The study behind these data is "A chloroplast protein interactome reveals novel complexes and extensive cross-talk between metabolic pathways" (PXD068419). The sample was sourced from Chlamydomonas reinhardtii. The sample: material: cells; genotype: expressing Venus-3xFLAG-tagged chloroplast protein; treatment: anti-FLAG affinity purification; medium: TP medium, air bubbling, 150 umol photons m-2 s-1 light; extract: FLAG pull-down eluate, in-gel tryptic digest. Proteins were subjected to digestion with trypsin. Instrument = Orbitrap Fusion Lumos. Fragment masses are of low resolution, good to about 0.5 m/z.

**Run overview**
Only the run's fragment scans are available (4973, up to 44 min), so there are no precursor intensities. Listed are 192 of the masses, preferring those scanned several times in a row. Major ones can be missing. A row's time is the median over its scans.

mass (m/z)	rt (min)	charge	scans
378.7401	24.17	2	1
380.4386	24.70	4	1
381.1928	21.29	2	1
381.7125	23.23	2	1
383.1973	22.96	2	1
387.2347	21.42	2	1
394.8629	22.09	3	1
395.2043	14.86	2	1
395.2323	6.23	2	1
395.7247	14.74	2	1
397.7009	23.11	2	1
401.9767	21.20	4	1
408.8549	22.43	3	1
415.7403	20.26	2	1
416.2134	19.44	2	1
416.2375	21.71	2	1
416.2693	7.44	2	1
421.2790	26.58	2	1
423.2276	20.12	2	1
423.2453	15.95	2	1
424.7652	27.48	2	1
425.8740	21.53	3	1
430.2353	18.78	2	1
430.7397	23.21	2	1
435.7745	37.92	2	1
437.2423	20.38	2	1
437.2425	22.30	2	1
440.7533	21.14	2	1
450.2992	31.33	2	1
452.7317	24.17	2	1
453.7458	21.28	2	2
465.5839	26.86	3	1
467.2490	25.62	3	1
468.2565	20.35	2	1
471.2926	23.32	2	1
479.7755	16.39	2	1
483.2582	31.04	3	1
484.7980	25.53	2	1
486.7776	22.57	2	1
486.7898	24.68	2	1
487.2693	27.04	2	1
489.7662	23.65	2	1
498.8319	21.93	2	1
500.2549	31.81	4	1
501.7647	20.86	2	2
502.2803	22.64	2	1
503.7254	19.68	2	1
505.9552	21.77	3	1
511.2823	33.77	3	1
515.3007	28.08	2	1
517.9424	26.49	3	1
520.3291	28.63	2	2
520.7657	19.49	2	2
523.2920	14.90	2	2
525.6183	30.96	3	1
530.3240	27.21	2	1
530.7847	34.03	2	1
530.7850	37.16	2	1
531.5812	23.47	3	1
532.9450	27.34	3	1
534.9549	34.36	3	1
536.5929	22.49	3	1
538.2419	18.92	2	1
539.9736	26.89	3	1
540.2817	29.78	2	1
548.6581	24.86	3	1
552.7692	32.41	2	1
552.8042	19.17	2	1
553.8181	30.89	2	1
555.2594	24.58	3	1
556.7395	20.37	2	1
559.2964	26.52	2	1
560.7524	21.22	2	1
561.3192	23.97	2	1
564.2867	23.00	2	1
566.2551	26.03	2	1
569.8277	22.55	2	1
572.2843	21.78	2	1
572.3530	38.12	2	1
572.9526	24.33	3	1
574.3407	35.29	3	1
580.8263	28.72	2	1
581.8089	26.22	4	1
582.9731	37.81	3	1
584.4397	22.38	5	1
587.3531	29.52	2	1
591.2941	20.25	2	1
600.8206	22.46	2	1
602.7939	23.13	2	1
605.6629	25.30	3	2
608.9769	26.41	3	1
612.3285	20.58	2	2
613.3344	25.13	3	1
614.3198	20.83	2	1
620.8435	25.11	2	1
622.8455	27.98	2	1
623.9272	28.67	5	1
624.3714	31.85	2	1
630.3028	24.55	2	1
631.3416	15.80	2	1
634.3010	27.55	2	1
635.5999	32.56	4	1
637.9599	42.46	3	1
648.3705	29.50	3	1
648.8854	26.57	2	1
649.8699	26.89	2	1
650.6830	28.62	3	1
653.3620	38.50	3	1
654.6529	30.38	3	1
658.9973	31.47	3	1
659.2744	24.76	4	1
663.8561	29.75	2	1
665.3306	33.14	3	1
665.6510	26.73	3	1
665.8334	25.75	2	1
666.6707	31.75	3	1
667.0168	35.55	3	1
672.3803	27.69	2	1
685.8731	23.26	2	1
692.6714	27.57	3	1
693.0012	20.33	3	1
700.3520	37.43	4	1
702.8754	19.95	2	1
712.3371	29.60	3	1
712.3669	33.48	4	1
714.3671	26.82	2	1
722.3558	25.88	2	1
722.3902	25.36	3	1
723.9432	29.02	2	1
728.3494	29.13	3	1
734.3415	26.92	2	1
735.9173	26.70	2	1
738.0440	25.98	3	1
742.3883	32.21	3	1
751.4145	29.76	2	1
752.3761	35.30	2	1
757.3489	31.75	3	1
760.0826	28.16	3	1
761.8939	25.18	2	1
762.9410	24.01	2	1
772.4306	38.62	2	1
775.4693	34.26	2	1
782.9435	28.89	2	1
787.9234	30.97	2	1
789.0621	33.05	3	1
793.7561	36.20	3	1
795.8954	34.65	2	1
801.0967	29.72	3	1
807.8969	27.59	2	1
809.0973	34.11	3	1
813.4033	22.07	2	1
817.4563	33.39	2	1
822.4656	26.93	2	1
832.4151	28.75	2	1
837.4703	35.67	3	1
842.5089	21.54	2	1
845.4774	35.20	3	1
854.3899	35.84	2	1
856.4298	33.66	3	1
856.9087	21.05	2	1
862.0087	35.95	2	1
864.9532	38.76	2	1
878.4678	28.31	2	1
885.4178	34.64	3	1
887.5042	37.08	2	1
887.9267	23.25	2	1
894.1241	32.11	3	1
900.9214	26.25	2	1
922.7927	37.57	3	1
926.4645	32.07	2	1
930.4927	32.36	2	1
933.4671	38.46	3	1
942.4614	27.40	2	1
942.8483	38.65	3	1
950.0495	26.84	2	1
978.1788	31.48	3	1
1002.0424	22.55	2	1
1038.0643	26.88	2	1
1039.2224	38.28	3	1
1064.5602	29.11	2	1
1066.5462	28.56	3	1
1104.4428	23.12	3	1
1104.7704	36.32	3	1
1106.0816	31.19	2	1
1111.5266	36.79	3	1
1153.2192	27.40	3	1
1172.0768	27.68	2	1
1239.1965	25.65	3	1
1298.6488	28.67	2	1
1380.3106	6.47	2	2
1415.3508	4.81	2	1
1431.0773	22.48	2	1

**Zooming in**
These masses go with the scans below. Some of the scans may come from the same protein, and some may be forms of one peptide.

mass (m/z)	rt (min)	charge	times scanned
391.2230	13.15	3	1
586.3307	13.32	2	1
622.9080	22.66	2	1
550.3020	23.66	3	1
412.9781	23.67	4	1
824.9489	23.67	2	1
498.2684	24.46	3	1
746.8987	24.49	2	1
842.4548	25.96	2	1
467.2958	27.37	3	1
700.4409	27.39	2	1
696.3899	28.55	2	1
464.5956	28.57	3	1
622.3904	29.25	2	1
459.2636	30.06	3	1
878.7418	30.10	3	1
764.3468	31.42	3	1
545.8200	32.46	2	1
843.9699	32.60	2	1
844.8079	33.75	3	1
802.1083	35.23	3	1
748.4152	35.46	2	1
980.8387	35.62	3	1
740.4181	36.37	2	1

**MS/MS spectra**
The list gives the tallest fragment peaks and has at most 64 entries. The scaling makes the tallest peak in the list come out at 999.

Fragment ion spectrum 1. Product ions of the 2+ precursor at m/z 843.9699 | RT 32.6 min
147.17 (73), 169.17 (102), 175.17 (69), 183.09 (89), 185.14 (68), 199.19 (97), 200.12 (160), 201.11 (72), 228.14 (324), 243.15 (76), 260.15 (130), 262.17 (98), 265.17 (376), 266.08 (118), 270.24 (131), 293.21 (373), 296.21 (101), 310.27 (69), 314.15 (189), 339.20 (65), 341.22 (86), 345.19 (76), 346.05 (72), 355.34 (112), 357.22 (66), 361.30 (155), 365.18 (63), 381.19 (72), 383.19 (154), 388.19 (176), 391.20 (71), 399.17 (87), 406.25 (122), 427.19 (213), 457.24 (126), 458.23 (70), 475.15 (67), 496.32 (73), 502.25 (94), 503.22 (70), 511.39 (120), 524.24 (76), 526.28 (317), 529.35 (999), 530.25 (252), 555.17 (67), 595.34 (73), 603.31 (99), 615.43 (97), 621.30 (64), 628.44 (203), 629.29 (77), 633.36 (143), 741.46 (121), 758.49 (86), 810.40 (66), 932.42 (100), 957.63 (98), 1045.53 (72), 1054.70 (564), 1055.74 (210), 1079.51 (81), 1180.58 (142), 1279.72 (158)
Candidate sequences:
1) EYLNLPSEIVPATLK (prob. 99%)
Protein: Plectin/eS10 N-terminal domain-containing protein (CHLRE_09g411100v5, A8J4Q3)
Fragment matches: 529.35 [y5] | 1054.70 [y10] | 265.17 [a2] | 293.21 [b2] | 530.25 [y5 13C] | 1055.74 [y10 13C] | 628.44 [y6] | 388.19 [b3-18] | 361.30 [y3] | 633.36 [b5] | 260.15 [y2] | 406.25 [b3] | 741.46 [y7] | 511.39 [y5-18] | 957.63 [y9] | 615.43 [b5-18] | 502.25 [b4-18] | 629.29 [y6 13C] | 243.15 [y2-17] | 147.17 [y1]

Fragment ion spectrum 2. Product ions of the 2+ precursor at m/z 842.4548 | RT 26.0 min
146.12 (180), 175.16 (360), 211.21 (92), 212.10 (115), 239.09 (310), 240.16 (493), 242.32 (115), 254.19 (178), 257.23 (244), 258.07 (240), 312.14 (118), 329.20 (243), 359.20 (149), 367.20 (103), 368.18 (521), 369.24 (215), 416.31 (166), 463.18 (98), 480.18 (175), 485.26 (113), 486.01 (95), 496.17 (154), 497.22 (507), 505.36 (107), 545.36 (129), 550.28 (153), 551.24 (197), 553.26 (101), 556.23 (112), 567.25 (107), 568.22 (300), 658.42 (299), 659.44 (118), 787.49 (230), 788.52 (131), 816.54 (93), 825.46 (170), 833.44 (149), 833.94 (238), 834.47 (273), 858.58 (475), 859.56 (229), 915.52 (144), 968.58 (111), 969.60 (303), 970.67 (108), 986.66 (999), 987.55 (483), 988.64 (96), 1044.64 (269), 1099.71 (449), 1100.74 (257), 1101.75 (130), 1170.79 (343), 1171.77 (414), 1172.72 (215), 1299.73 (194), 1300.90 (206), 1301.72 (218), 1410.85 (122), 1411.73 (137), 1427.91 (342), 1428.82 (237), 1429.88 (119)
Candidate sequences:
1) QQQEAIQAELELKR (prob. 99%)
Protein: PWI domain-containing protein (CHLRE_16g678050v5, A0A2K3CV89)
Fragment matches: 986.66 [y8] | 368.18 [b3-17] | 497.22 [b4-17] | 240.16 [b2-17] | 987.55 [y8 13C] | 858.58 [y7] | 1099.71 [y9] | 175.16 [y1] | 1170.79 [y10] | 1427.91 [y12] | 239.09 [b2-18] | 969.60 [y8-17] | 568.22 [b5-17] | 658.42 [y5] | 1100.74 [y9 13C] | 257.23 [b2] | 1428.82 [y12 13C] | 787.49 [y6] | 859.56 [y7 13C] | 1299.73 [y11] | 416.31 [y3] | 833.44 [parent-18(2+)] | 788.52 [y6 13C] | 545.36 [y4] | 1410.85 [y12-17] | 659.44 [y5 13C] | 968.58 [y8-18] | 970.67 [y8-17 13C] | 567.25 [b5-18] | 367.20 [b3-18]

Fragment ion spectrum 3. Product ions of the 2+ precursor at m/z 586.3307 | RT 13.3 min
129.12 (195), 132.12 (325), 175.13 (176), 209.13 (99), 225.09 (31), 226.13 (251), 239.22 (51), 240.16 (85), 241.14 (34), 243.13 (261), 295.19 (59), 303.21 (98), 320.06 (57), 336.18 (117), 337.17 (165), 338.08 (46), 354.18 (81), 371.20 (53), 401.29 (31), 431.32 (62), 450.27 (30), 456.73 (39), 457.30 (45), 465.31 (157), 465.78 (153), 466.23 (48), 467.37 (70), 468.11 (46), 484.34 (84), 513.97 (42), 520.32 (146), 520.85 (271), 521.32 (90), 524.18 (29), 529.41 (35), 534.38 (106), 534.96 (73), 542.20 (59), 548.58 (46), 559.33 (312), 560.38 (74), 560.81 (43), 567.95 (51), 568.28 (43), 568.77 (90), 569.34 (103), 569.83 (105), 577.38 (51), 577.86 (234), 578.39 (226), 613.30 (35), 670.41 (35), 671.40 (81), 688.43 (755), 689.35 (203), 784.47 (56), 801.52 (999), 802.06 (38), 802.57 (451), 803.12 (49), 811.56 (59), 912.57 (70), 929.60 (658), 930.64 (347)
Candidate sequences:
1) NQKIEQQKR (prob. 99%)
Protein: Small ribosomal subunit protein bS18c (rps18, O20032)
Fragment matches: 801.52 [y6] | 688.43 [y5] | 929.60 [y7] | 930.64 [y7 13C] | 559.33 [y4] | 243.13 [b2] | 226.13 [b2-17] | 689.35 [y5 13C] | 175.13 [y1] | 465.31 [y7(2+)] | 520.32 [y8-18(2+)] | 303.21 [y2] | 484.34 [b4] | 671.40 [y5-17] | 354.18 [b3-17] | 560.38 [y4 13C] | 912.57 [y7-17] | 467.37 [b4-17] | 431.32 [y3] | 784.47 [y6-17] | 371.20 [b3] | 577.38 [parent-18(2+)] | 670.41 [y5-18] | 613.30 [b5] | 529.41 [y8(2+)] | 225.09 [b2-18] | 401.29 [y6(2+)]

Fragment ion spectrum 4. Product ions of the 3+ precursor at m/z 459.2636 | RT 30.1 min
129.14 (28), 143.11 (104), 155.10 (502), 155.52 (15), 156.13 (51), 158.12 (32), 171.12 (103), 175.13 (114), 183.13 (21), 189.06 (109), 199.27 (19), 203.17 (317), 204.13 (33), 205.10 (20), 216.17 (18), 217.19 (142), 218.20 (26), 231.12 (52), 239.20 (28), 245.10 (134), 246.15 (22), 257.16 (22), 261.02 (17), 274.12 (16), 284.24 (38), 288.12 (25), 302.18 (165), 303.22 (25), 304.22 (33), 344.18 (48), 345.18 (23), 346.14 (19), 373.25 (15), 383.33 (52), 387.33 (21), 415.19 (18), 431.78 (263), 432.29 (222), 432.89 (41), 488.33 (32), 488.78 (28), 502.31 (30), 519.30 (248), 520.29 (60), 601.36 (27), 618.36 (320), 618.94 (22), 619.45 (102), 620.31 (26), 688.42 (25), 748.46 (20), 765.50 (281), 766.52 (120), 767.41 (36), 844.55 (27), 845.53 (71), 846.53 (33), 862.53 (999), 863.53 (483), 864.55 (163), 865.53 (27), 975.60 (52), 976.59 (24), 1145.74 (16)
Candidate sequences:
1) VMGLLPFVSKER (prob. 99%)
Protein: Small ribosomal subunit protein bS18c (rps18, O20032)
Fragment matches: 862.53 [y7] | 863.53 [y7 13C] | 618.36 [y5] | 203.17 [a2] | 765.50 [y6] | 431.78 [y7(2+)] | 519.30 [y4] | 432.29 [y3] | 766.52 [y6 13C] | 175.13 [y1] | 520.29 [y4 13C] | 975.60 [y8] | 231.12 [b2] | 304.22 [y2] | 158.12 [y1-17] | 488.33 [y8(2+)] | 502.31 [y4-17] | 288.12 [b3] | 976.59 [y8 13C] | 1145.74 [y10]

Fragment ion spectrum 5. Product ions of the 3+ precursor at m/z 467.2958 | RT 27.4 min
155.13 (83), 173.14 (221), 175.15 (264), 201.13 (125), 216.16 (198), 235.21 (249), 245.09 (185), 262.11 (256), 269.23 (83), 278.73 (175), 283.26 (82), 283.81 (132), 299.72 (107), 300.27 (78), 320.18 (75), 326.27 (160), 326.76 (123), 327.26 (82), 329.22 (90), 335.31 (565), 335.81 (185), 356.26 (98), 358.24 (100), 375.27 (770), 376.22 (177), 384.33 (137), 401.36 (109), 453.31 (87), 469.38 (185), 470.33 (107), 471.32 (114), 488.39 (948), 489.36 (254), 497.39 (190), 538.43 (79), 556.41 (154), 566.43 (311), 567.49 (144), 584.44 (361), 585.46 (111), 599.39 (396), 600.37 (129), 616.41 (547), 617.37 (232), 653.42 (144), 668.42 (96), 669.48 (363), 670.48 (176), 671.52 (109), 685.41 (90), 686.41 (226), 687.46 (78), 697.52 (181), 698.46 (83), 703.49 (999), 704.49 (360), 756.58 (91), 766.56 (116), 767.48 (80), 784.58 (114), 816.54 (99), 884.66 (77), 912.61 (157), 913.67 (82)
Candidate sequences:
1) RKVLSLSQILSR (prob. 99%)
Protein: Small ribosomal subunit protein bS18c (rps18, O20032)
Fragment matches: 703.49 [y6] | 488.39 [y4] | 375.27 [y3] | 616.41 [y5] | 599.39 [y5-17] | 584.44 [b5] | 704.49 [y6 13C] | 566.43 [b5-18] | 175.15 [y1] | 262.11 [y2] | 489.36 [y4 13C] | 617.37 [y5 13C] | 497.39 [b4] | 469.38 [a4] | 697.52 [b6] | 376.22 [y3 13C] | 912.61 [b8] | 556.41 [a5] | 567.49 [b5-18 13C] | 384.33 [b3] | 600.37 [y5-17 13C] | 766.56 [b7-18] | 471.32 [y4-17] | 784.58 [b7] | 585.46 [b5 13C] | 358.24 [y3-17] | 816.54 [y7] | 356.26 [a3] | 698.46 [b6 13C] | 913.67 [b8 13C] | 884.66 [a8]

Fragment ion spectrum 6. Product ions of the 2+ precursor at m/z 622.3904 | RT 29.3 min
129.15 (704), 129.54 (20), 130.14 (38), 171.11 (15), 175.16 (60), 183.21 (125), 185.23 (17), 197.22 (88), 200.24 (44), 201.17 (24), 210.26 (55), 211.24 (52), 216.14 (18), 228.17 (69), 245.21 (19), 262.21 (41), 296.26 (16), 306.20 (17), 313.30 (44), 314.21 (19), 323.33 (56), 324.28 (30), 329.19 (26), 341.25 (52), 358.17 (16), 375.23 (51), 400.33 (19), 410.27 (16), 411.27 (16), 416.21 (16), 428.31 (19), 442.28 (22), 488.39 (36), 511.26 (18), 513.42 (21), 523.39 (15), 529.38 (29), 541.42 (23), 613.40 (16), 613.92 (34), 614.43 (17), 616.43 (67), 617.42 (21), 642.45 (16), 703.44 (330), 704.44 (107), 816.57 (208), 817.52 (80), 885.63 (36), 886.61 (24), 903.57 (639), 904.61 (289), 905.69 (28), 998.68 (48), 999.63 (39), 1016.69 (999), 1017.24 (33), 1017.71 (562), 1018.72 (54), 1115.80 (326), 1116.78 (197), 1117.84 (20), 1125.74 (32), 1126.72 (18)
Against scan 5, the neutral mass is about 156.10 Da lighter. Shared peaks include scan 5's y1, y2, y3, y4, y5, y6 and y7. Shifted by that mass: that scan's b3 to 228.17 (b2 here), b4 to 341.25 (b3 here), b5 to 428.31 (b4 here), b6 to 541.42 (b5 here).
Candidate sequences:
1) KVLSLSQILSR (prob. 99%)
Protein: Small ribosomal subunit protein bS18c (rps18, O20032)
Fragment matches: 1016.69 [y9] | 903.57 [y8] | 703.44 [y6] | 1115.80 [y10] | 904.61 [y8 13C] | 816.57 [y7] | 1116.78 [y10 13C] | 704.44 [y6 13C] | 817.52 [y7 13C] | 228.17 [b2] | 616.43 [y5] | 175.16 [y1] | 323.33 [b3-18] | 210.26 [b2-18] | 341.25 [b3] | 375.23 [y3] | 998.68 [y9-18] | 200.24 [a2] | 313.30 [a3] | 262.21 [y2] | 488.39 [y4] | 885.63 [y8-18] | 541.42 [b5] | 513.42 [a5] | 617.42 [y5 13C] | 428.31 [b4] | 410.27 [b4-18] | 523.39 [b5-18]

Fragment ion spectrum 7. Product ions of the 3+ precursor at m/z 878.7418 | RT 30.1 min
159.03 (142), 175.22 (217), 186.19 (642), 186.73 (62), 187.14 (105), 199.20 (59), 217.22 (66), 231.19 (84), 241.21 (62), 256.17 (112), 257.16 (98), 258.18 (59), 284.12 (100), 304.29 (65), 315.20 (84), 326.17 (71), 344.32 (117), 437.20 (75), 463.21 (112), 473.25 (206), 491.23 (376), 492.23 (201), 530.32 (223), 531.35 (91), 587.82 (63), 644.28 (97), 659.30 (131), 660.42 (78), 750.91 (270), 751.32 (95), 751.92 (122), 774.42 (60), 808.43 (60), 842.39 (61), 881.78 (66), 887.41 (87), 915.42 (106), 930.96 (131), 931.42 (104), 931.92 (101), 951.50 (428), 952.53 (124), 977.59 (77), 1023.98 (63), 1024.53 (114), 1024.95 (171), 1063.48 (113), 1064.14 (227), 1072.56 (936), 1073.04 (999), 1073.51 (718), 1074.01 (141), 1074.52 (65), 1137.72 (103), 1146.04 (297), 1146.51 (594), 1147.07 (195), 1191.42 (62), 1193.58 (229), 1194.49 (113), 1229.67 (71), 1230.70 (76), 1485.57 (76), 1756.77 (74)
Candidate sequences:
1) SAGKFPWSGTDRDYDYEELLER (prob. 99%)
Protein: Eukaryotic translation initiation factor 2 subunit beta (CHLRE_12g531550v5, A0A2K3D4U8)
Fragment matches: 1072.56 [y17(2+)] | 1146.51 [y18(2+)] | 951.50 [y7] | 491.23 [b5] | 750.91 [y11(2+)] | 530.32 [y4] | 175.22 [y1] | 473.25 [b5-18] | 659.30 [y5] | 930.96 [y15(2+)] | 952.53 [y7 13C] | 344.32 [b4] | 1063.48 [y17-18(2+)] | 531.35 [y4 13C] | 887.41 [y14(2+)] | 1230.70 [b21(2+)] | 1756.77 [y14-17] | 326.17 [b4-18] | 304.29 [y2] | 1023.98 [y16(2+)] | 842.39 [b15(2+)] | 774.42 [b7] | 808.43 [y12(2+)]

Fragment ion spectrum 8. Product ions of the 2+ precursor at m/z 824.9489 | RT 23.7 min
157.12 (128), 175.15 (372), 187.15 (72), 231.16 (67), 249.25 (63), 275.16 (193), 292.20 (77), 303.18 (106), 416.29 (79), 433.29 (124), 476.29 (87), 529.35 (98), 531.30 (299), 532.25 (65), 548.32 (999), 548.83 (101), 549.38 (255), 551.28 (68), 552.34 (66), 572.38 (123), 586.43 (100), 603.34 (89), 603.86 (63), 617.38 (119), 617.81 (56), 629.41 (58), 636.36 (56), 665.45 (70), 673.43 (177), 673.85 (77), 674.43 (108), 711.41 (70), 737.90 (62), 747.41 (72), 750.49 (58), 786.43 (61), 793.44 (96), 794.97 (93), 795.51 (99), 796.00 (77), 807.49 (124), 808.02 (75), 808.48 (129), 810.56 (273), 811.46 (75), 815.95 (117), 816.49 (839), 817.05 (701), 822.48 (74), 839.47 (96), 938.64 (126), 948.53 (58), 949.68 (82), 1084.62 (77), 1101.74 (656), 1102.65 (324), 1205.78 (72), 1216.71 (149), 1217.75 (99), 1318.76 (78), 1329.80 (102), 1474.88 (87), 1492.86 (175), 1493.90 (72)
Candidate sequences:
1) RYIDYKHSGLLQR (prob. 99%)
Protein: Small ribosomal subunit protein bS18c (rps18, O20032)
Fragment matches: 548.32 [b4] | 1101.74 [y9] | 175.15 [y1] | 1102.65 [y9 13C] | 531.30 [b4-17] | 810.56 [y7] | 673.43 [y6] | 1492.86 [y12] | 1216.71 [y10] | 157.12 [y1-18] | 938.64 [y8] | 433.29 [b3] | 617.38 [b10(2+)] | 815.95 [parent-18(2+)] | 303.18 [b2-17 or y2] | 1329.80 [y11] | 586.43 [y5] | 1217.75 [y10 13C] | 529.35 [y4] | 839.47 [b6] | 793.44 [y7-17] | 1474.88 [b12] | 1318.76 [a11] | 1084.62 [y9-17] | 292.20 [a2] | 822.48 [b6-17] | 1205.78 [a10] | 1493.90 [y12 13C] | 711.41 [b5] | 551.28 [y9(2+)] | 532.25 [b4-17 13C] | 948.53 [a7]

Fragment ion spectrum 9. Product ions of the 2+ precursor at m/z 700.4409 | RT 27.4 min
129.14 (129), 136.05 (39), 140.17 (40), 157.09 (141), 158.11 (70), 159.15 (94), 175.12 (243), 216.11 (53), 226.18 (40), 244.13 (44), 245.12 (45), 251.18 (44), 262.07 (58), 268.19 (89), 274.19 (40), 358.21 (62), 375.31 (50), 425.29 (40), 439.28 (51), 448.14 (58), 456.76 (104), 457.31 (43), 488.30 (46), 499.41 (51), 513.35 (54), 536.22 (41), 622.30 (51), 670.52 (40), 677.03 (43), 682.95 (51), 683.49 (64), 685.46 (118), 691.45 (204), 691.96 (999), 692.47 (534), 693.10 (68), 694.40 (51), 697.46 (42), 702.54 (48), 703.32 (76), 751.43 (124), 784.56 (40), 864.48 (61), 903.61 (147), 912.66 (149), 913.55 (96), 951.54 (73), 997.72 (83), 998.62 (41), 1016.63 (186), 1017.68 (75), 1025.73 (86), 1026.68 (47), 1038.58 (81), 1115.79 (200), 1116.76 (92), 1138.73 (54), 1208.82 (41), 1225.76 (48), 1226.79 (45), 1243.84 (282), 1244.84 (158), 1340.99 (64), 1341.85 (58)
Same neutral mass as scan 5, in a different charge state and at about the same time. Recurring here: that scan's b6, b7, b8, y1, y2, y3 and y4.
Candidate sequences:
1) RKVLSLSQILSR (prob. 99%)
Protein: Small ribosomal subunit protein bS18c (rps18, O20032)
Fragment matches: 1243.84 [y11] | 175.12 [y1] | 691.45 [parent-18(2+)] | 1115.79 [y10] | 1016.63 [y9] | 1244.84 [y11 13C] | 912.66 [b8] | 903.61 [y8] | 157.09 [y1-18] | 129.14 [a1] | 685.46 [y6-18] | 456.76 [b8(2+)] | 913.55 [b8 13C] | 1116.76 [y10 13C] | 268.19 [b2-17] | 1025.73 [b9] | 997.72 [a9] | 1017.68 [y9 13C] | 358.21 [y3-17] | 262.07 [y2] | 1138.73 [b10] | 375.31 [y3] | 1026.68 [b9 13C] | 488.30 [y4] | 245.12 [y2-17] | 244.13 [y2-18] | 697.46 [b6] | 1208.82 [b11-17] | 784.56 [b7]

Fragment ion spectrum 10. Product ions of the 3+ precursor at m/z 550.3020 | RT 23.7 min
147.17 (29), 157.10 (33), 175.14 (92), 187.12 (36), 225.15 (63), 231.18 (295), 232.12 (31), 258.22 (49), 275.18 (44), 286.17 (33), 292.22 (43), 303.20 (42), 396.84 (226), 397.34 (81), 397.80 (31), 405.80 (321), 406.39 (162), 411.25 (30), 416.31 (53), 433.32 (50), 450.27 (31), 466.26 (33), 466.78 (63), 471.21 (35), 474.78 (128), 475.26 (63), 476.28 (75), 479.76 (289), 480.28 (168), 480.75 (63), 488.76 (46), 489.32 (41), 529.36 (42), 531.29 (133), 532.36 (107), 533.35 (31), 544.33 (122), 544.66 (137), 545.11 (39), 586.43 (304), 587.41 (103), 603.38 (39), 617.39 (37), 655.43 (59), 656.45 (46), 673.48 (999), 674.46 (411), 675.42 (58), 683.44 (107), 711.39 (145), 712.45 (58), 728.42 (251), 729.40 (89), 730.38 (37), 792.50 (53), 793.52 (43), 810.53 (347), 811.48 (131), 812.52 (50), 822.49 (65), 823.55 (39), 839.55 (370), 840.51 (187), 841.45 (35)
Same neutral mass as scan 8, at another charge and at about the same time. Recurring here: scan 8's b5, b6, b10(2+), y1, y4, y5, y6 and y7.
Candidate sequences:
1) RYIDYKHSGLLQR (prob. 99%)
Protein: Small ribosomal subunit protein bS18c (rps18, O20032)
Fragment matches: 673.48 [y6] | 674.46 [y6 13C] | 839.55 [b6] | 810.53 [y7] | 405.80 [y7(2+)] | 586.43 [y5] | 479.76 [b7-18(2+)] | 396.84 [y7-18(2+)] | 840.51 [b6 13C] | 711.39 [b5] | 544.66 [parent-18(3+)] | 531.29 [b4-17] | 811.48 [y7 13C] | 683.44 [a5] | 587.41 [y5 13C] | 175.14 [y1] | 822.49 [b6-17] | 655.43 [y6-18] | 712.45 [b5 13C] | 792.50 [y7-18] | 433.32 [b3] | 292.22 [a2] | 529.36 [y4] | 823.55 [b6-17 13C] | 617.39 [b10(2+)] | 286.17 [y2-17]

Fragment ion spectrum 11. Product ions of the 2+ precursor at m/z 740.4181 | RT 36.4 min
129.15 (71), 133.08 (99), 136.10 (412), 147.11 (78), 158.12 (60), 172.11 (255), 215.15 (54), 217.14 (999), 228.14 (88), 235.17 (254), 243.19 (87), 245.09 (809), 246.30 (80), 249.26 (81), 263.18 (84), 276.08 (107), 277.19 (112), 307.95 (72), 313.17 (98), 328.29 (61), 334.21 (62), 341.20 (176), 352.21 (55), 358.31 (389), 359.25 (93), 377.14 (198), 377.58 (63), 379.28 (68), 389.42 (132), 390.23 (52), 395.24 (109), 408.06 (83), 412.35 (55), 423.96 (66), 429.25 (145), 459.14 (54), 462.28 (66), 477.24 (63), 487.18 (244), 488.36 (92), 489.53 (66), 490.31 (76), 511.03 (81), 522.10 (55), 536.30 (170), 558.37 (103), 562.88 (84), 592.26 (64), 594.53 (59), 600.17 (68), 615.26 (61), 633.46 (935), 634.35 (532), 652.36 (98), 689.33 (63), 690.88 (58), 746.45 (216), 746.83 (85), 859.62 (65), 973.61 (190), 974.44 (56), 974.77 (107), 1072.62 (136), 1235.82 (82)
Candidate sequences:
1) MLYVNLLPFLEK (prob. 99%)
Protein: PWI domain-containing protein (CHLRE_16g678050v5, A0A2K3CV89)
Fragment matches: 217.14 [a2] | 633.46 [y5] | 245.09 [b2] | 136.10 [imm. Y] | 746.45 [y6] | 973.61 [y8] | 536.30 [y4] | 1072.62 [y9] | 389.42 [y3] | 276.08 [y2] | 228.14 [b2-17] | 408.06 [b3] | 1235.82 [y10] | 147.11 [y1] | 129.15 [y1-18] | 859.62 [y7] | 615.26 [y5-18] | 974.44 [y8 13C]

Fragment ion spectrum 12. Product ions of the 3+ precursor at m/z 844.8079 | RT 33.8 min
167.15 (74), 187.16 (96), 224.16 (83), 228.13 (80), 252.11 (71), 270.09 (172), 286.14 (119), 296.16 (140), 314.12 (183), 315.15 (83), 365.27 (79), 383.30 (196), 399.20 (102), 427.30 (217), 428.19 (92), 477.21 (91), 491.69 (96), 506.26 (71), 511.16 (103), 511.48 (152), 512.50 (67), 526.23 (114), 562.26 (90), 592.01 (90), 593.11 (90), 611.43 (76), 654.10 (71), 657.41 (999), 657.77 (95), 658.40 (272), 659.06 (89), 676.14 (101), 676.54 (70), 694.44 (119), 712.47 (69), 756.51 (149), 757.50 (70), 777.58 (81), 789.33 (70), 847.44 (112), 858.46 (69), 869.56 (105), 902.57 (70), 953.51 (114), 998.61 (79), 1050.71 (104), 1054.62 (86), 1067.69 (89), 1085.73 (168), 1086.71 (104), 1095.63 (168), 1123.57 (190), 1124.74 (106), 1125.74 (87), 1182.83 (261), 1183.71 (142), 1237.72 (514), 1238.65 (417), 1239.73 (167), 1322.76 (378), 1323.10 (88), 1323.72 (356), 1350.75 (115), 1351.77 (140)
Candidate sequences:
1) GIDYLREYLNLPSEIVPATLKK (prob. 99%)
Protein: Plectin/eS10 N-terminal domain-containing protein (CHLRE_09g411100v5, A8J4Q3)
Fragment matches: 657.41 [y6] | 1237.72 [b10] | 1238.65 [b10 13C] | 1322.76 [a11] | 1182.83 [y11] | 1123.57 [b9] | 1085.73 [y10] | 1095.63 [a9] | 756.51 [y7] | 1183.71 [y11 13C] | 286.14 [b3] | 1350.75 [b11] | 847.44 [b7] | 1124.74 [b9 13C] | 869.56 [y8] | 1086.71 [y10 13C] | 676.14 [b11(2+)] | 657.77 [y17(3+)] | 592.01 [y11(2+)] | 562.26 [b5] | 1067.69 [y10-18] | 998.61 [y9] | 757.50 [y7 13C]

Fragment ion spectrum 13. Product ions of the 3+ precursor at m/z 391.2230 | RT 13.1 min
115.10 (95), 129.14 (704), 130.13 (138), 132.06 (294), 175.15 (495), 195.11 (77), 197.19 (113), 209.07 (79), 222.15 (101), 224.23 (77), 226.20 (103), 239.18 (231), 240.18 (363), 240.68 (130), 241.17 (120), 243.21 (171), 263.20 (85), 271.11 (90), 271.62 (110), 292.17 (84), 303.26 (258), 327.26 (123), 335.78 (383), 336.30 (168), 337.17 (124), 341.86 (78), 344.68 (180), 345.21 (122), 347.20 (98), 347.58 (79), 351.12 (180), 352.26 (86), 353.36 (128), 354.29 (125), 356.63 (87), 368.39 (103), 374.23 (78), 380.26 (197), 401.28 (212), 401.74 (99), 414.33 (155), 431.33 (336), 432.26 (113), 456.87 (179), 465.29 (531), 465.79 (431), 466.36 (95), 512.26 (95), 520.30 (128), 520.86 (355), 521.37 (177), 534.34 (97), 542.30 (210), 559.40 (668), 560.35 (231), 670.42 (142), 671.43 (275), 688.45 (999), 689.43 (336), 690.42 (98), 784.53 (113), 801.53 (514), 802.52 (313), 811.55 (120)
The same neutral mass as scan 3, in a different charge state and at about the same time. Shared peaks include scan 3's y1, y2, y3, y4, y5, y6, y6(2+) and y7(2+).
Candidate sequences:
1) NQKIEQQKR (prob. 99%)
Protein: Small ribosomal subunit protein bS18c (rps18, O20032)
Fragment matches: 688.45 [y5] | 559.40 [y4] | 465.29 [y7(2+)] | 801.53 [y6] | 175.15 [y1] | 689.43 [y5 13C] | 431.33 [y3] | 802.52 [y6 13C] | 671.43 [y5-17] | 303.26 [y2] | 560.35 [y4 13C] | 401.28 [y6(2+)] | 344.68 [y5(2+)] | 243.21 [b2] | 414.33 [y3-17] | 784.53 [y6-17] | 432.26 [y3 13C]

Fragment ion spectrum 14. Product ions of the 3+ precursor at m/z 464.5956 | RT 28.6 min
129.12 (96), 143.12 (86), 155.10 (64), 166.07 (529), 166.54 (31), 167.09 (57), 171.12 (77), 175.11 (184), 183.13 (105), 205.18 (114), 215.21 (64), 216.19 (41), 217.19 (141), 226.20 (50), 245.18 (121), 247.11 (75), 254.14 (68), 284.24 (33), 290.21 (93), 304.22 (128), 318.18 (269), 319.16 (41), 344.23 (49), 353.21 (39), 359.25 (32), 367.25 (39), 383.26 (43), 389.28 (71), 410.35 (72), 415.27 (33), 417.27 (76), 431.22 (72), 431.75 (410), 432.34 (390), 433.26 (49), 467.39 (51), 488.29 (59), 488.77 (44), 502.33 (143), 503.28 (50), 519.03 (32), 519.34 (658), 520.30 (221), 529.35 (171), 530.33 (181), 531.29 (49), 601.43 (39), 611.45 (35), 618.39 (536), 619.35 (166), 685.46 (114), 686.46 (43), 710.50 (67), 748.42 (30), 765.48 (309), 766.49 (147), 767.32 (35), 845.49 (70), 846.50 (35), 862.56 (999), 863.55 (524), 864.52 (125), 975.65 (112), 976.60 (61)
Compared with scan 4, the neutral mass is about 16.00 Da heavier. Recurring here: that scan's y3, y4, y5, y6, y7, y7(2+), y8 and y8(2+). Moved by the same mass: scan 4's b2 to 247.11.
Candidate sequences:
1) VM[Oxidation]GLLPFVSKER (prob. 99%)
Protein: Small ribosomal subunit protein bS18c (rps18, O20032)
Fragment matches: 862.56 [y7] | 519.34 [y4] | 618.39 [y5] | 863.55 [y7 13C] | 431.75 [y7(2+)] | 432.34 [y3] | 765.48 [y6] | 520.30 [y4 13C] | 175.11 [y1] | 530.33 [b5] | 619.35 [y5 13C] | 766.49 [y6 13C] | 502.33 [y4-17 or a5] | 304.22 [y2 or b3] | 975.65 [y8] | 417.27 [b4] | 247.11 [b2] | 389.28 [a4] | 976.60 [y8 13C] | 488.29 [y8(2+)] | 531.29 [b5 13C] | 433.26 [y3 13C] | 383.26 [y6(2+)] | 415.27 [y3-17] | 748.42 [y6-17]

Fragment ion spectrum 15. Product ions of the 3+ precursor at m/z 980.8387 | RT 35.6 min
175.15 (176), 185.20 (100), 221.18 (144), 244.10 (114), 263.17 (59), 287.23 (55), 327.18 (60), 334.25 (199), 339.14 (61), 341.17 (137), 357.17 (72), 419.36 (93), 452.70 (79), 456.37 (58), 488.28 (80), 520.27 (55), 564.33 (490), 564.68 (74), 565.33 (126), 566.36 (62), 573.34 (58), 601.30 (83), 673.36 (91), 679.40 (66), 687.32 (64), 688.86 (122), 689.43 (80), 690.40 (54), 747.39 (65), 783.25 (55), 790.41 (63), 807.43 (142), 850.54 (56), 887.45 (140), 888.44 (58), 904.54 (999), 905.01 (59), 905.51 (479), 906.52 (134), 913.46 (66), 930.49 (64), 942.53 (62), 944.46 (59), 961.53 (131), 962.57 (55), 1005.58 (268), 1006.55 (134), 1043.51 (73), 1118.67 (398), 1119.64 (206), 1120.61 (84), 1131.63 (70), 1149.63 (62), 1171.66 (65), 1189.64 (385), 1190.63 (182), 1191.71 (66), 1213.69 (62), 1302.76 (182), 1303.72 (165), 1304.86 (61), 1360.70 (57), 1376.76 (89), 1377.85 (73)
Candidate sequences:
1) YGLLNESQDKLDYVLALTPQDFLER (prob. 99%)
Protein: Uncharacterized protein (CHLRE_08g359750v5, A8JGF8)
Fragment matches: 904.54 [y7] | 564.33 [y4] | 1118.67 [y9] | 1189.64 [y10] | 1005.58 [y8] | 1119.64 [y9 13C] | 334.25 [b3] | 1302.76 [y11] | 175.15 [y1] | 1303.72 [y11 13C] | 221.18 [b2] | 807.43 [y6] | 887.45 [b8-18 or y7-17] | 1006.55 [y8 13C] | 688.86 [b12(2+)] | 419.36 [a4] | 673.36 [b6-17] | 1376.76 [b12] | 1377.85 [b12 13C] | 679.40 [y5] | 1171.66 [y10-18] | 790.41 [y6-17] | 1360.70 [y23(2+)] | 783.25 [y13(2+)] | 287.23 [y2-17]

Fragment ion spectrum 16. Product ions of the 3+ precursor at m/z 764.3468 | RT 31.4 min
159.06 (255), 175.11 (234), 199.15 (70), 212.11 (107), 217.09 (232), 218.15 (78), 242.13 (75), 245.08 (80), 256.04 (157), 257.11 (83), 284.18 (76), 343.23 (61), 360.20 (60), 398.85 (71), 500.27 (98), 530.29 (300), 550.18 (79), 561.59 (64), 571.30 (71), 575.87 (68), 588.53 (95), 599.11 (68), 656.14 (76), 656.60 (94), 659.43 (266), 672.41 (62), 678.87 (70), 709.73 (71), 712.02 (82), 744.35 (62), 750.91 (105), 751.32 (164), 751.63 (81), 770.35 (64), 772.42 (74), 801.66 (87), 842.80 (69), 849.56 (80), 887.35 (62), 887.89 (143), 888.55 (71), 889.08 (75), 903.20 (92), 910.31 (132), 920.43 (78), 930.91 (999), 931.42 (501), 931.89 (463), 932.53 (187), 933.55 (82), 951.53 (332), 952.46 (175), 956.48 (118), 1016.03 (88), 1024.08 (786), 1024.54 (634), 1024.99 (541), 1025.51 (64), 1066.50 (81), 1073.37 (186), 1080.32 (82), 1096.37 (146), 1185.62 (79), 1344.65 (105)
Compared with scan 7, the neutral mass is about 343.18 Da lighter. Recurring here: that scan's y1, y4, y5, y7, y11(2+), y14(2+), y15(2+) and y16(2+).
Candidate sequences:
1) FPWSGTDRDYDYEELLER (prob. 99%)
Protein: Eukaryotic translation initiation factor 2 subunit beta (CHLRE_12g531550v5, A0A2K3D4U8)
Fragment matches: 930.91 [y15(2+)] | 1024.08 [y16(2+)] | 951.53 [y7] | 530.29 [y4] | 659.43 [y5] | 159.06 [imm. W] | 175.11 [y1] | 217.09 [a2] | 952.46 [y7 13C] | 751.32 [y11(2+)] | 887.89 [y14(2+)] | 1344.65 [y10] | 500.27 [b4-18] | 1066.50 [y8] | 245.08 [b2] | 770.35 [y6-18]

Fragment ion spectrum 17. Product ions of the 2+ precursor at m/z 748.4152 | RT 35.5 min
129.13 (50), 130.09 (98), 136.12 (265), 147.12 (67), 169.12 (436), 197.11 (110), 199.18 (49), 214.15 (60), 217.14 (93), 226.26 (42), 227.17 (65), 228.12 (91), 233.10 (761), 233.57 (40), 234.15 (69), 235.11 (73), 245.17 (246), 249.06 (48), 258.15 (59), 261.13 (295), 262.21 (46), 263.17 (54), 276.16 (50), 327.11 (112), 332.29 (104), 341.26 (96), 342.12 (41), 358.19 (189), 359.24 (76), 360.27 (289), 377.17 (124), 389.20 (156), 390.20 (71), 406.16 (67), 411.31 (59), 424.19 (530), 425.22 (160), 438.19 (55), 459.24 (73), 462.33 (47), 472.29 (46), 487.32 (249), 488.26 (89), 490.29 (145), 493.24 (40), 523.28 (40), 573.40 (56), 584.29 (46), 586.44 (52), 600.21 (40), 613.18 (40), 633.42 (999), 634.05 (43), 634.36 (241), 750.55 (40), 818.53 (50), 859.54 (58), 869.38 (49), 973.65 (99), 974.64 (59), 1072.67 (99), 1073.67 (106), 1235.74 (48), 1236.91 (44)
Against scan 11, the neutral mass is about 15.99 Da heavier. The peaks in common include that scan's y1, y2, y3, y5, y7, y8, y9 and y10. Shifted by that mass: that scan's b2 to 261.13, b3 to 424.19.
Candidate sequences:
1) M[Oxidation]LYVNLLPFLEK (prob. 99%)
Protein: PWI domain-containing protein (CHLRE_16g678050v5, A0A2K3CV89)
Fragment matches: 633.42 [y5] | 233.10 [a2] | 424.19 [b3] | 261.13 [b2] | 136.12 [imm. Y] | 487.32 [y8(2+)] | 425.22 [b3 13C] | 389.20 [y3] | 973.65 [y8] | 1072.67 [y9] | 130.09 [y1-17] | 406.16 [b3-18] | 147.12 [y1] | 258.15 [y2-18] | 974.64 [y8 13C] | 859.54 [y7] | 276.16 [y2] | 129.13 [y1-18] | 1235.74 [y10] | 1236.91 [y10 13C] | 523.28 [b4]

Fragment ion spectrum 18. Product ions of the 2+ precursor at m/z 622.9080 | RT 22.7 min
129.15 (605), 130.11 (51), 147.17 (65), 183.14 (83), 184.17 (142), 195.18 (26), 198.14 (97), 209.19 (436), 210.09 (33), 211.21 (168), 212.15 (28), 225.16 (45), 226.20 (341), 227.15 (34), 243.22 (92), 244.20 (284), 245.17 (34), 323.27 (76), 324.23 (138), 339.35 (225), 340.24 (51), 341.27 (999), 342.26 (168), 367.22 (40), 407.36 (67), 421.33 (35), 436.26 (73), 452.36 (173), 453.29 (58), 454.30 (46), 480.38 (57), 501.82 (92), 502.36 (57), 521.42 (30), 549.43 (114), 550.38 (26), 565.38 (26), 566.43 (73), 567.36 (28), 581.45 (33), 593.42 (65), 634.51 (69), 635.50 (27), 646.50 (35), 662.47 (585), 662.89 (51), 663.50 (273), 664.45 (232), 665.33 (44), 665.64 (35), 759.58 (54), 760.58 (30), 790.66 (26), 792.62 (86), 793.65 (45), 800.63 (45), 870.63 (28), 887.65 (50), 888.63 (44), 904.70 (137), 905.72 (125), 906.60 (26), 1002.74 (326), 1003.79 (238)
Candidate sequences:
1) NKPIKPLIPPK (prob. 99%)
Protein: Small ribosomal subunit protein bS18c (rps18, O20032)
Fragment matches: 341.27 [y3] | 129.15 [y1-18] | 226.20 [y2-18 or b2-17] | 1002.74 [y9] | 244.20 [y2] | 1003.79 [y9 13C] | 664.45 [y6] | 324.23 [y3-17] | 904.70 [b8] | 905.72 [y8] | 549.43 [y5-18] | 243.22 [b2] | 501.82 [y9(2+) or b9(2+)] | 792.62 [y7] | 147.17 [y1] | 225.16 [b2-18] | 793.65 [y7 13C] | 665.33 [y6 13C] | 646.50 [y6-18] | 581.45 [b5] | 906.60 [y8 13C]

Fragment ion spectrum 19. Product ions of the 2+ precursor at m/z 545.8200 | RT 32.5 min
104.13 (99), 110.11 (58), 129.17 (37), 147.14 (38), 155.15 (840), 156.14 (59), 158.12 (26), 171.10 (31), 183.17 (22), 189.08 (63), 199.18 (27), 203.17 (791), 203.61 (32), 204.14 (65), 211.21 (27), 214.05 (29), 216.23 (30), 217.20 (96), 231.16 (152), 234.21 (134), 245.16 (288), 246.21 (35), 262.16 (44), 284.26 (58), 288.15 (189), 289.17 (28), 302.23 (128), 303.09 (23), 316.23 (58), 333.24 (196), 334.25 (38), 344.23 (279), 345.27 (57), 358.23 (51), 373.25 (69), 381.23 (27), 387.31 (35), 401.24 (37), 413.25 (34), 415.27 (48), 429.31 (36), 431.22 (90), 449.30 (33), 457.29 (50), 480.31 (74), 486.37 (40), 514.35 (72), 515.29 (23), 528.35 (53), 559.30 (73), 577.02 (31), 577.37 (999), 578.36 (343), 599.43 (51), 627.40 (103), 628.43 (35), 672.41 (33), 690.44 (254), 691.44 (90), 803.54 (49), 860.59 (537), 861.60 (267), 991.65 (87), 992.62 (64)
Against scan 4, this peptide measures about 285.14 Da lighter. Recurring here: scan 4's b2 and b3. Moved by the same mass: that scan's y3 to 147.14 (y1 here), y4 to 234.21 (y2 here), y5 to 333.24 (y3 here), y6 to 480.31 (y4 here), y7 to 577.37 (y5 here).
Candidate sequences:
1) VMGLLPFVSK (prob. 99%)
Protein: Small ribosomal subunit protein bS18c (rps18, O20032)
Fragment matches: 577.37 [y5] | 203.17 [a2] | 860.59 [y8] | 578.36 [y5 13C] | 861.60 [y8 13C] | 690.44 [y6] | 333.24 [y3] | 288.15 [b3] | 231.16 [b2] | 234.21 [y2] | 104.13 [imm. M] | 217.20 [y2-17] | 431.22 [y8(2+)] | 691.44 [y6 13C] | 991.65 [y9] | 480.31 [y4] | 559.30 [y5-18] | 514.35 [b5] | 373.25 [a4] | 992.62 [y9 13C] | 316.23 [y3-17] | 803.54 [y7] | 486.37 [a5] | 147.14 [y1] | 401.24 [b4] | 129.17 [y1-18] | 672.41 [y6-18] | 216.23 [y2-18] | 515.29 [b5 13C]

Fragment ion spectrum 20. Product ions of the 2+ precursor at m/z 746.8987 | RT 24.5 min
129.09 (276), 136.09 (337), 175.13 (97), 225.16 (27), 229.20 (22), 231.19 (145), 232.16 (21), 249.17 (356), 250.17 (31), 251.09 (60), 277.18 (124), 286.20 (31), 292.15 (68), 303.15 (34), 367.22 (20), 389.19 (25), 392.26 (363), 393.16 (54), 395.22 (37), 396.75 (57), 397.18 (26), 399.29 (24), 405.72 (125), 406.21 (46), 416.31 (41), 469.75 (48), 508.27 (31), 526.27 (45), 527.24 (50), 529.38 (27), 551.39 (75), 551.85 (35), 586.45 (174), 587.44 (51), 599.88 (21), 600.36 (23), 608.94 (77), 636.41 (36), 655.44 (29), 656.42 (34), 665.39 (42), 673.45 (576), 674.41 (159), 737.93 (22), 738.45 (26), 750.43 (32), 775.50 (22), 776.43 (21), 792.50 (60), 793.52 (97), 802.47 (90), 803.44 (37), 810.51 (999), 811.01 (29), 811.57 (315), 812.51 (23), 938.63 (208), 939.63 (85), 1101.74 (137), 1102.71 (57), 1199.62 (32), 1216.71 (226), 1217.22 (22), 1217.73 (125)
Relative to scan 8, the neutral mass is about 156.10 Da lighter. Shared peaks include that scan's y4, y5, y6, y7, y8, y9, y9(2+) and y10. Moved by the same mass: that scan's b3 to 277.18 (b2 here), b4 to 392.26 (b3 here).
Candidate sequences:
1) YIDYKHSGLLQR (prob. 99%)
Protein: Small ribosomal subunit protein bS18c (rps18, O20032)
Fragment matches: 810.51 [y7] | 673.45 [y6] | 392.26 [b3] | 249.17 [a2] | 1216.71 [y10] | 938.63 [y8] | 586.45 [y5] | 674.41 [y6 13C] | 1101.74 [y9] | 405.72 [y7(2+)] | 277.18 [b2] | 175.13 [y1] | 793.52 [y7-17] | 802.47 [b6-18] | 939.63 [y8 13C] | 608.94 [y10(2+)] | 551.39 [y9(2+)] | 1102.71 [y9 13C] | 393.16 [b3 13C] | 587.44 [y5 13C] | 527.24 [a4] | 416.31 [y3] | 303.15 [y2] | 1199.62 [y10-17] | 286.20 [y2-17] | 529.38 [y4] | 399.29 [y3-17] | 737.93 [parent-18(2+)]

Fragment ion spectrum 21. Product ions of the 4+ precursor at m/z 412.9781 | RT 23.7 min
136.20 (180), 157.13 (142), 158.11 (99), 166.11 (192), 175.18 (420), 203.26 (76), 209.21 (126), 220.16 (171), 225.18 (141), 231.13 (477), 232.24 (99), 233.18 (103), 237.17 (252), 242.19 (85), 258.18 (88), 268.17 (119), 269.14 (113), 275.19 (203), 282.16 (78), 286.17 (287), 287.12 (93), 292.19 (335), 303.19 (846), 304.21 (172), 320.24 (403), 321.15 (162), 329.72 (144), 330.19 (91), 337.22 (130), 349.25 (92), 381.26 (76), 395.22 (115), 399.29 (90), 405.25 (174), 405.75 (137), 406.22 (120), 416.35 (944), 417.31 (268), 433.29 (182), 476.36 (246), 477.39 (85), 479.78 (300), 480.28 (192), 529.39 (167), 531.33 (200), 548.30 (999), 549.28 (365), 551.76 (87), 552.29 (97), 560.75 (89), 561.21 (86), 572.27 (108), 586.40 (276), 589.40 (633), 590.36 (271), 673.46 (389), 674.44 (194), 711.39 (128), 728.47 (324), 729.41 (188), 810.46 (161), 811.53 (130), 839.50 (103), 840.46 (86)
The same neutral mass as scan 8, in a different charge state and at about the same time. The peaks in common include that scan's b4, b5, b6, y1, y4, y5, y6 and y7.
Candidate sequences:
1) RYIDYKHSGLLQR (prob. 99%)
Protein: Small ribosomal subunit protein bS18c (rps18, O20032)
Fragment matches: 548.30 [b4] | 416.35 [y3] | 303.19 [y2] | 175.18 [y1] | 320.24 [b2] | 673.46 [y6] | 549.28 [b4 13C] | 292.19 [a2] | 479.78 [b7-18(2+)] | 286.17 [y2-17] | 586.40 [y5] | 417.31 [y3 13C] | 531.33 [b4-17] | 674.44 [y6 13C] | 433.29 [b3] | 136.20 [imm. Y] | 529.39 [y4] | 810.46 [y7] | 157.13 [y1-18] | 405.75 [y7(2+)] | 337.22 [y6(2+)] | 711.39 [b5] | 839.50 [b6] | 399.29 [y3-17] | 560.75 [b9(2+)]

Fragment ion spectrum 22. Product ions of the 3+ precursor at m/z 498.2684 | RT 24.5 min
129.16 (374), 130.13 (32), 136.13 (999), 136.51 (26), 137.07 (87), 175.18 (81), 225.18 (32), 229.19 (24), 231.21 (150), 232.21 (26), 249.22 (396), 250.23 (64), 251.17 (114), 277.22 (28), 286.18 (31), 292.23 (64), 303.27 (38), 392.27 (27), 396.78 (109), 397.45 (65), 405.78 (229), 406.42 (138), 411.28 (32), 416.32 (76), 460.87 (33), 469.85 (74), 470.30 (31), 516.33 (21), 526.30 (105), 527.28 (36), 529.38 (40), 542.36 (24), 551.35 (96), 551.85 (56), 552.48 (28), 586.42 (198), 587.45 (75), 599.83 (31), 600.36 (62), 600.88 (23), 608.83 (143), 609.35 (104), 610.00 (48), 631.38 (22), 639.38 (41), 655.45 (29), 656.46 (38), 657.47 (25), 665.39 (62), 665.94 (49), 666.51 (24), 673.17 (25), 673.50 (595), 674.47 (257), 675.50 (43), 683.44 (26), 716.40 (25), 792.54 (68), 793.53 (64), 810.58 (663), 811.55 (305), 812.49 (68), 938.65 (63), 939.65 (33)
Same neutral mass as scan 20, in a different charge state and at about the same time. The peaks in common include that scan's y4, y5, y6, y7, y7(2+), y8, y9(2+) and y10(2+).
Candidate sequences:
1) YIDYKHSGLLQR (prob. 99%)
Protein: Small ribosomal subunit protein bS18c (rps18, O20032)
Fragment matches: 136.13 [imm. Y] | 810.58 [y7] | 673.50 [y6] | 249.22 [a2] | 811.55 [y7 13C] | 674.47 [y6 13C] | 405.78 [y7(2+)] | 586.42 [y5] | 608.83 [y10(2+)] | 396.78 [y7-18(2+)] | 551.35 [y9(2+)] | 175.18 [y1] | 416.32 [y3] | 587.45 [y5 13C] | 469.85 [y8(2+)] | 938.65 [y8] | 529.38 [y4] | 303.27 [y2] | 939.65 [y8 13C] | 286.18 [y2-17] | 277.22 [b2] | 392.27 [b3] | 683.44 [b5]

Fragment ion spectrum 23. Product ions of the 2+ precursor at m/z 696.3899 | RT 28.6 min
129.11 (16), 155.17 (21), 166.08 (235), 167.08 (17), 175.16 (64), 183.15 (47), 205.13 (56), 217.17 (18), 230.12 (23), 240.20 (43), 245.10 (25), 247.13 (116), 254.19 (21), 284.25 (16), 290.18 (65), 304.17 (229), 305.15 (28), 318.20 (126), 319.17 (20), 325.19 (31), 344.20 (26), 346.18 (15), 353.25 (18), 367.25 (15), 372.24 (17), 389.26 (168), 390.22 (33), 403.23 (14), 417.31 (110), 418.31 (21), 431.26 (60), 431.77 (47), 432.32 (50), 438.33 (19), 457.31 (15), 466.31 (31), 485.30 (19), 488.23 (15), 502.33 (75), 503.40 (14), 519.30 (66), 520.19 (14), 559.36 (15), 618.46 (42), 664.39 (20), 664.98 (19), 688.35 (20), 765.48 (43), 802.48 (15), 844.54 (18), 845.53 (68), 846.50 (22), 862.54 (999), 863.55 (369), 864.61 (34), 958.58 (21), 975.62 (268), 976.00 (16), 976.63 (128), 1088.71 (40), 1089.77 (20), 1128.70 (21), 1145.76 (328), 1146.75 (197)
The same neutral mass as scan 14, in a different charge state and at about the same time. The peaks in common include that scan's y1, y3, y4, y5, y6, y7, y7(2+) and y8.
Candidate sequences:
1) VM[Oxidation]GLLPFVSKER (prob. 99%)
Protein: Small ribosomal subunit protein bS18c (rps18, O20032)
Fragment matches: 862.54 [y7] | 863.55 [y7 13C] | 1145.76 [y10] | 975.62 [y8] | 304.17 [y2 or b3] | 1146.75 [y10 13C] | 389.26 [a4] | 247.13 [b2] | 417.31 [b4] | 519.30 [y4] | 175.16 [y1] | 432.32 [y3] | 431.77 [y7(2+)] | 765.48 [y6] | 618.46 [y5] | 230.12 [b2-17] | 418.31 [b4 13C] | 1128.70 [y10-17] | 958.58 [y8-17] | 520.19 [y4 13C]

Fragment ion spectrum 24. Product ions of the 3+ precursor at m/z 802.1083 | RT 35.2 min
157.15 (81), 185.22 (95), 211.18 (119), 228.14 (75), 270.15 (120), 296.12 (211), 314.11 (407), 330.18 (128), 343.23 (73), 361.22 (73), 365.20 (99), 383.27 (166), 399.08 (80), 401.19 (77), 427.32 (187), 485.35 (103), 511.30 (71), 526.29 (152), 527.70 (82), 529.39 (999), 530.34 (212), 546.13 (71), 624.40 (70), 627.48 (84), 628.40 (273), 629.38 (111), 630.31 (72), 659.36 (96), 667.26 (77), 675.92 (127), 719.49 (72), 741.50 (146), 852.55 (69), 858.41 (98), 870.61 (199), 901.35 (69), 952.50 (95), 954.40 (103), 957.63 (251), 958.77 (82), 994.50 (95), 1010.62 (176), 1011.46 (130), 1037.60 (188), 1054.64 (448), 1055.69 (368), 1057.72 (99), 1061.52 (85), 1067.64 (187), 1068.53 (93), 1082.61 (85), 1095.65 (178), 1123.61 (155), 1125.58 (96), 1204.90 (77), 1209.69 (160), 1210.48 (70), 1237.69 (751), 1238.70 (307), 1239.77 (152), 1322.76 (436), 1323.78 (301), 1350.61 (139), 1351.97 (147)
Compared with scan 12, the neutral mass is about 128.10 Da lighter. Shared peaks include scan 12's b9, b10, b11 and b11(2+). Moved by the same mass: that scan's y6 to 529.39 (y5 here), y7 to 628.40 (y6 here), y8 to 741.50 (y7 here), y9 to 870.61 (y8 here), y10 to 957.63 (y9 here).
Candidate sequences:
1) GIDYLREYLNLPSEIVPATLK (prob. 99%)
Protein: Plectin/eS10 N-terminal domain-containing protein (CHLRE_09g411100v5, A8J4Q3)
Fragment matches: 529.39 [y5] | 1237.69 [b10] | 1054.64 [y10] | 1055.69 [y10 13C] | 1238.70 [b10 13C] | 628.40 [y6] | 957.63 [y9] | 530.34 [y5 13C] | 870.61 [y8] | 1037.60 [y10-17] | 1095.65 [a9] | 1010.62 [b8] | 1123.61 [b9] | 741.50 [y7] | 1350.61 [b11] | 1011.46 [b8 13C] | 675.92 [b11(2+)] | 629.38 [y6 13C] | 527.70 [y10(2+)] | 958.77 [y9 13C] | 361.22 [y3] | 343.23 [y3-18] | 511.30 [y5-18] | 852.55 [y8-18]

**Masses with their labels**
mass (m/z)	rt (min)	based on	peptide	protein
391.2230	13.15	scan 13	NQKIEQQKR	rps18
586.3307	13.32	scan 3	NQKIEQQKR	rps18
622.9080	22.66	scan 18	NKPIKPLIPPK	rps18
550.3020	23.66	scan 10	RYIDYKHSGLLQR	rps18
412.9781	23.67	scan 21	RYIDYKHSGLLQR	rps18
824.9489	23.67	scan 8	RYIDYKHSGLLQR	rps18
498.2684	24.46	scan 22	YIDYKHSGLLQR	rps18
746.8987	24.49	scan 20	YIDYKHSGLLQR	rps18
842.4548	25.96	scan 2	QQQEAIQAELELKR	PWI domain-containing protein (A0A2K3CV89)
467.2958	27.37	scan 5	RKVLSLSQILSR	rps18
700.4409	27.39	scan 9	RKVLSLSQILSR	rps18
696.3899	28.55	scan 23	VM[Oxidation]GLLPFVSKER	rps18
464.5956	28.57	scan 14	VM[Oxidation]GLLPFVSKER	rps18
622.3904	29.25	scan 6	KVLSLSQILSR	rps18
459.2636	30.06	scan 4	VMGLLPFVSKER	rps18
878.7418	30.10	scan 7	SAGKFPWSGTDRDYDYEELLER	Eukaryotic translation initiation factor 2 subunit beta (A0A2K3D4U8)
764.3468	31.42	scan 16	FPWSGTDRDYDYEELLER	Eukaryotic translation initiation factor 2 subunit beta (A0A2K3D4U8)
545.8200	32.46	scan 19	VMGLLPFVSK	rps18
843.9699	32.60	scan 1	EYLNLPSEIVPATLK	Plectin/eS10 N-terminal domain-containing protein (A8J4Q3)
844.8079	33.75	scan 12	GIDYLREYLNLPSEIVPATLKK	Plectin/eS10 N-terminal domain-containing protein (A8J4Q3)
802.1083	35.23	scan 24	GIDYLREYLNLPSEIVPATLK	Plectin/eS10 N-terminal domain-containing protein (A8J4Q3)
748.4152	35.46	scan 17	M[Oxidation]LYVNLLPFLEK	PWI domain-containing protein (A0A2K3CV89)
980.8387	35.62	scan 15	YGLLNESQDKLDYVLALTPQDFLER	Uncharacterized protein (A8JGF8)
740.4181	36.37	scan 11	MLYVNLLPFLEK	PWI domain-containing protein (A0A2K3CV89)

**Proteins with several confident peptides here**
- Scans 1, 12 and 24: 3 peptides of Plectin/eS10 N-terminal domain-containing protein (CHLRE_09g411100v5, A8J4Q3). These scans cover residues 73-94 of its 173 residues.
- Scans 2, 11 and 17: 2 peptides of PWI domain-containing protein (CHLRE_16g678050v5, A0A2K3CV89). These scans cover residues 90-101 and 141-154 of its 529 residues.
- Scans 3, 4, 5, 6, 8, 9, 10, 13, 14, 18, 19, 20, 21, 22 and 23: 8 peptides of Small ribosomal subunit protein bS18c (rps18, O20032). These scans cover residues 23-34, 40-59, 77-89 and 122-133 of its 137 residues.
- Scans 7 and 16: 2 peptides of Eukaryotic translation initiation factor 2 subunit beta (CHLRE_12g531550v5, A0A2K3D4U8). These scans cover residues 106-127 of its 276 residues.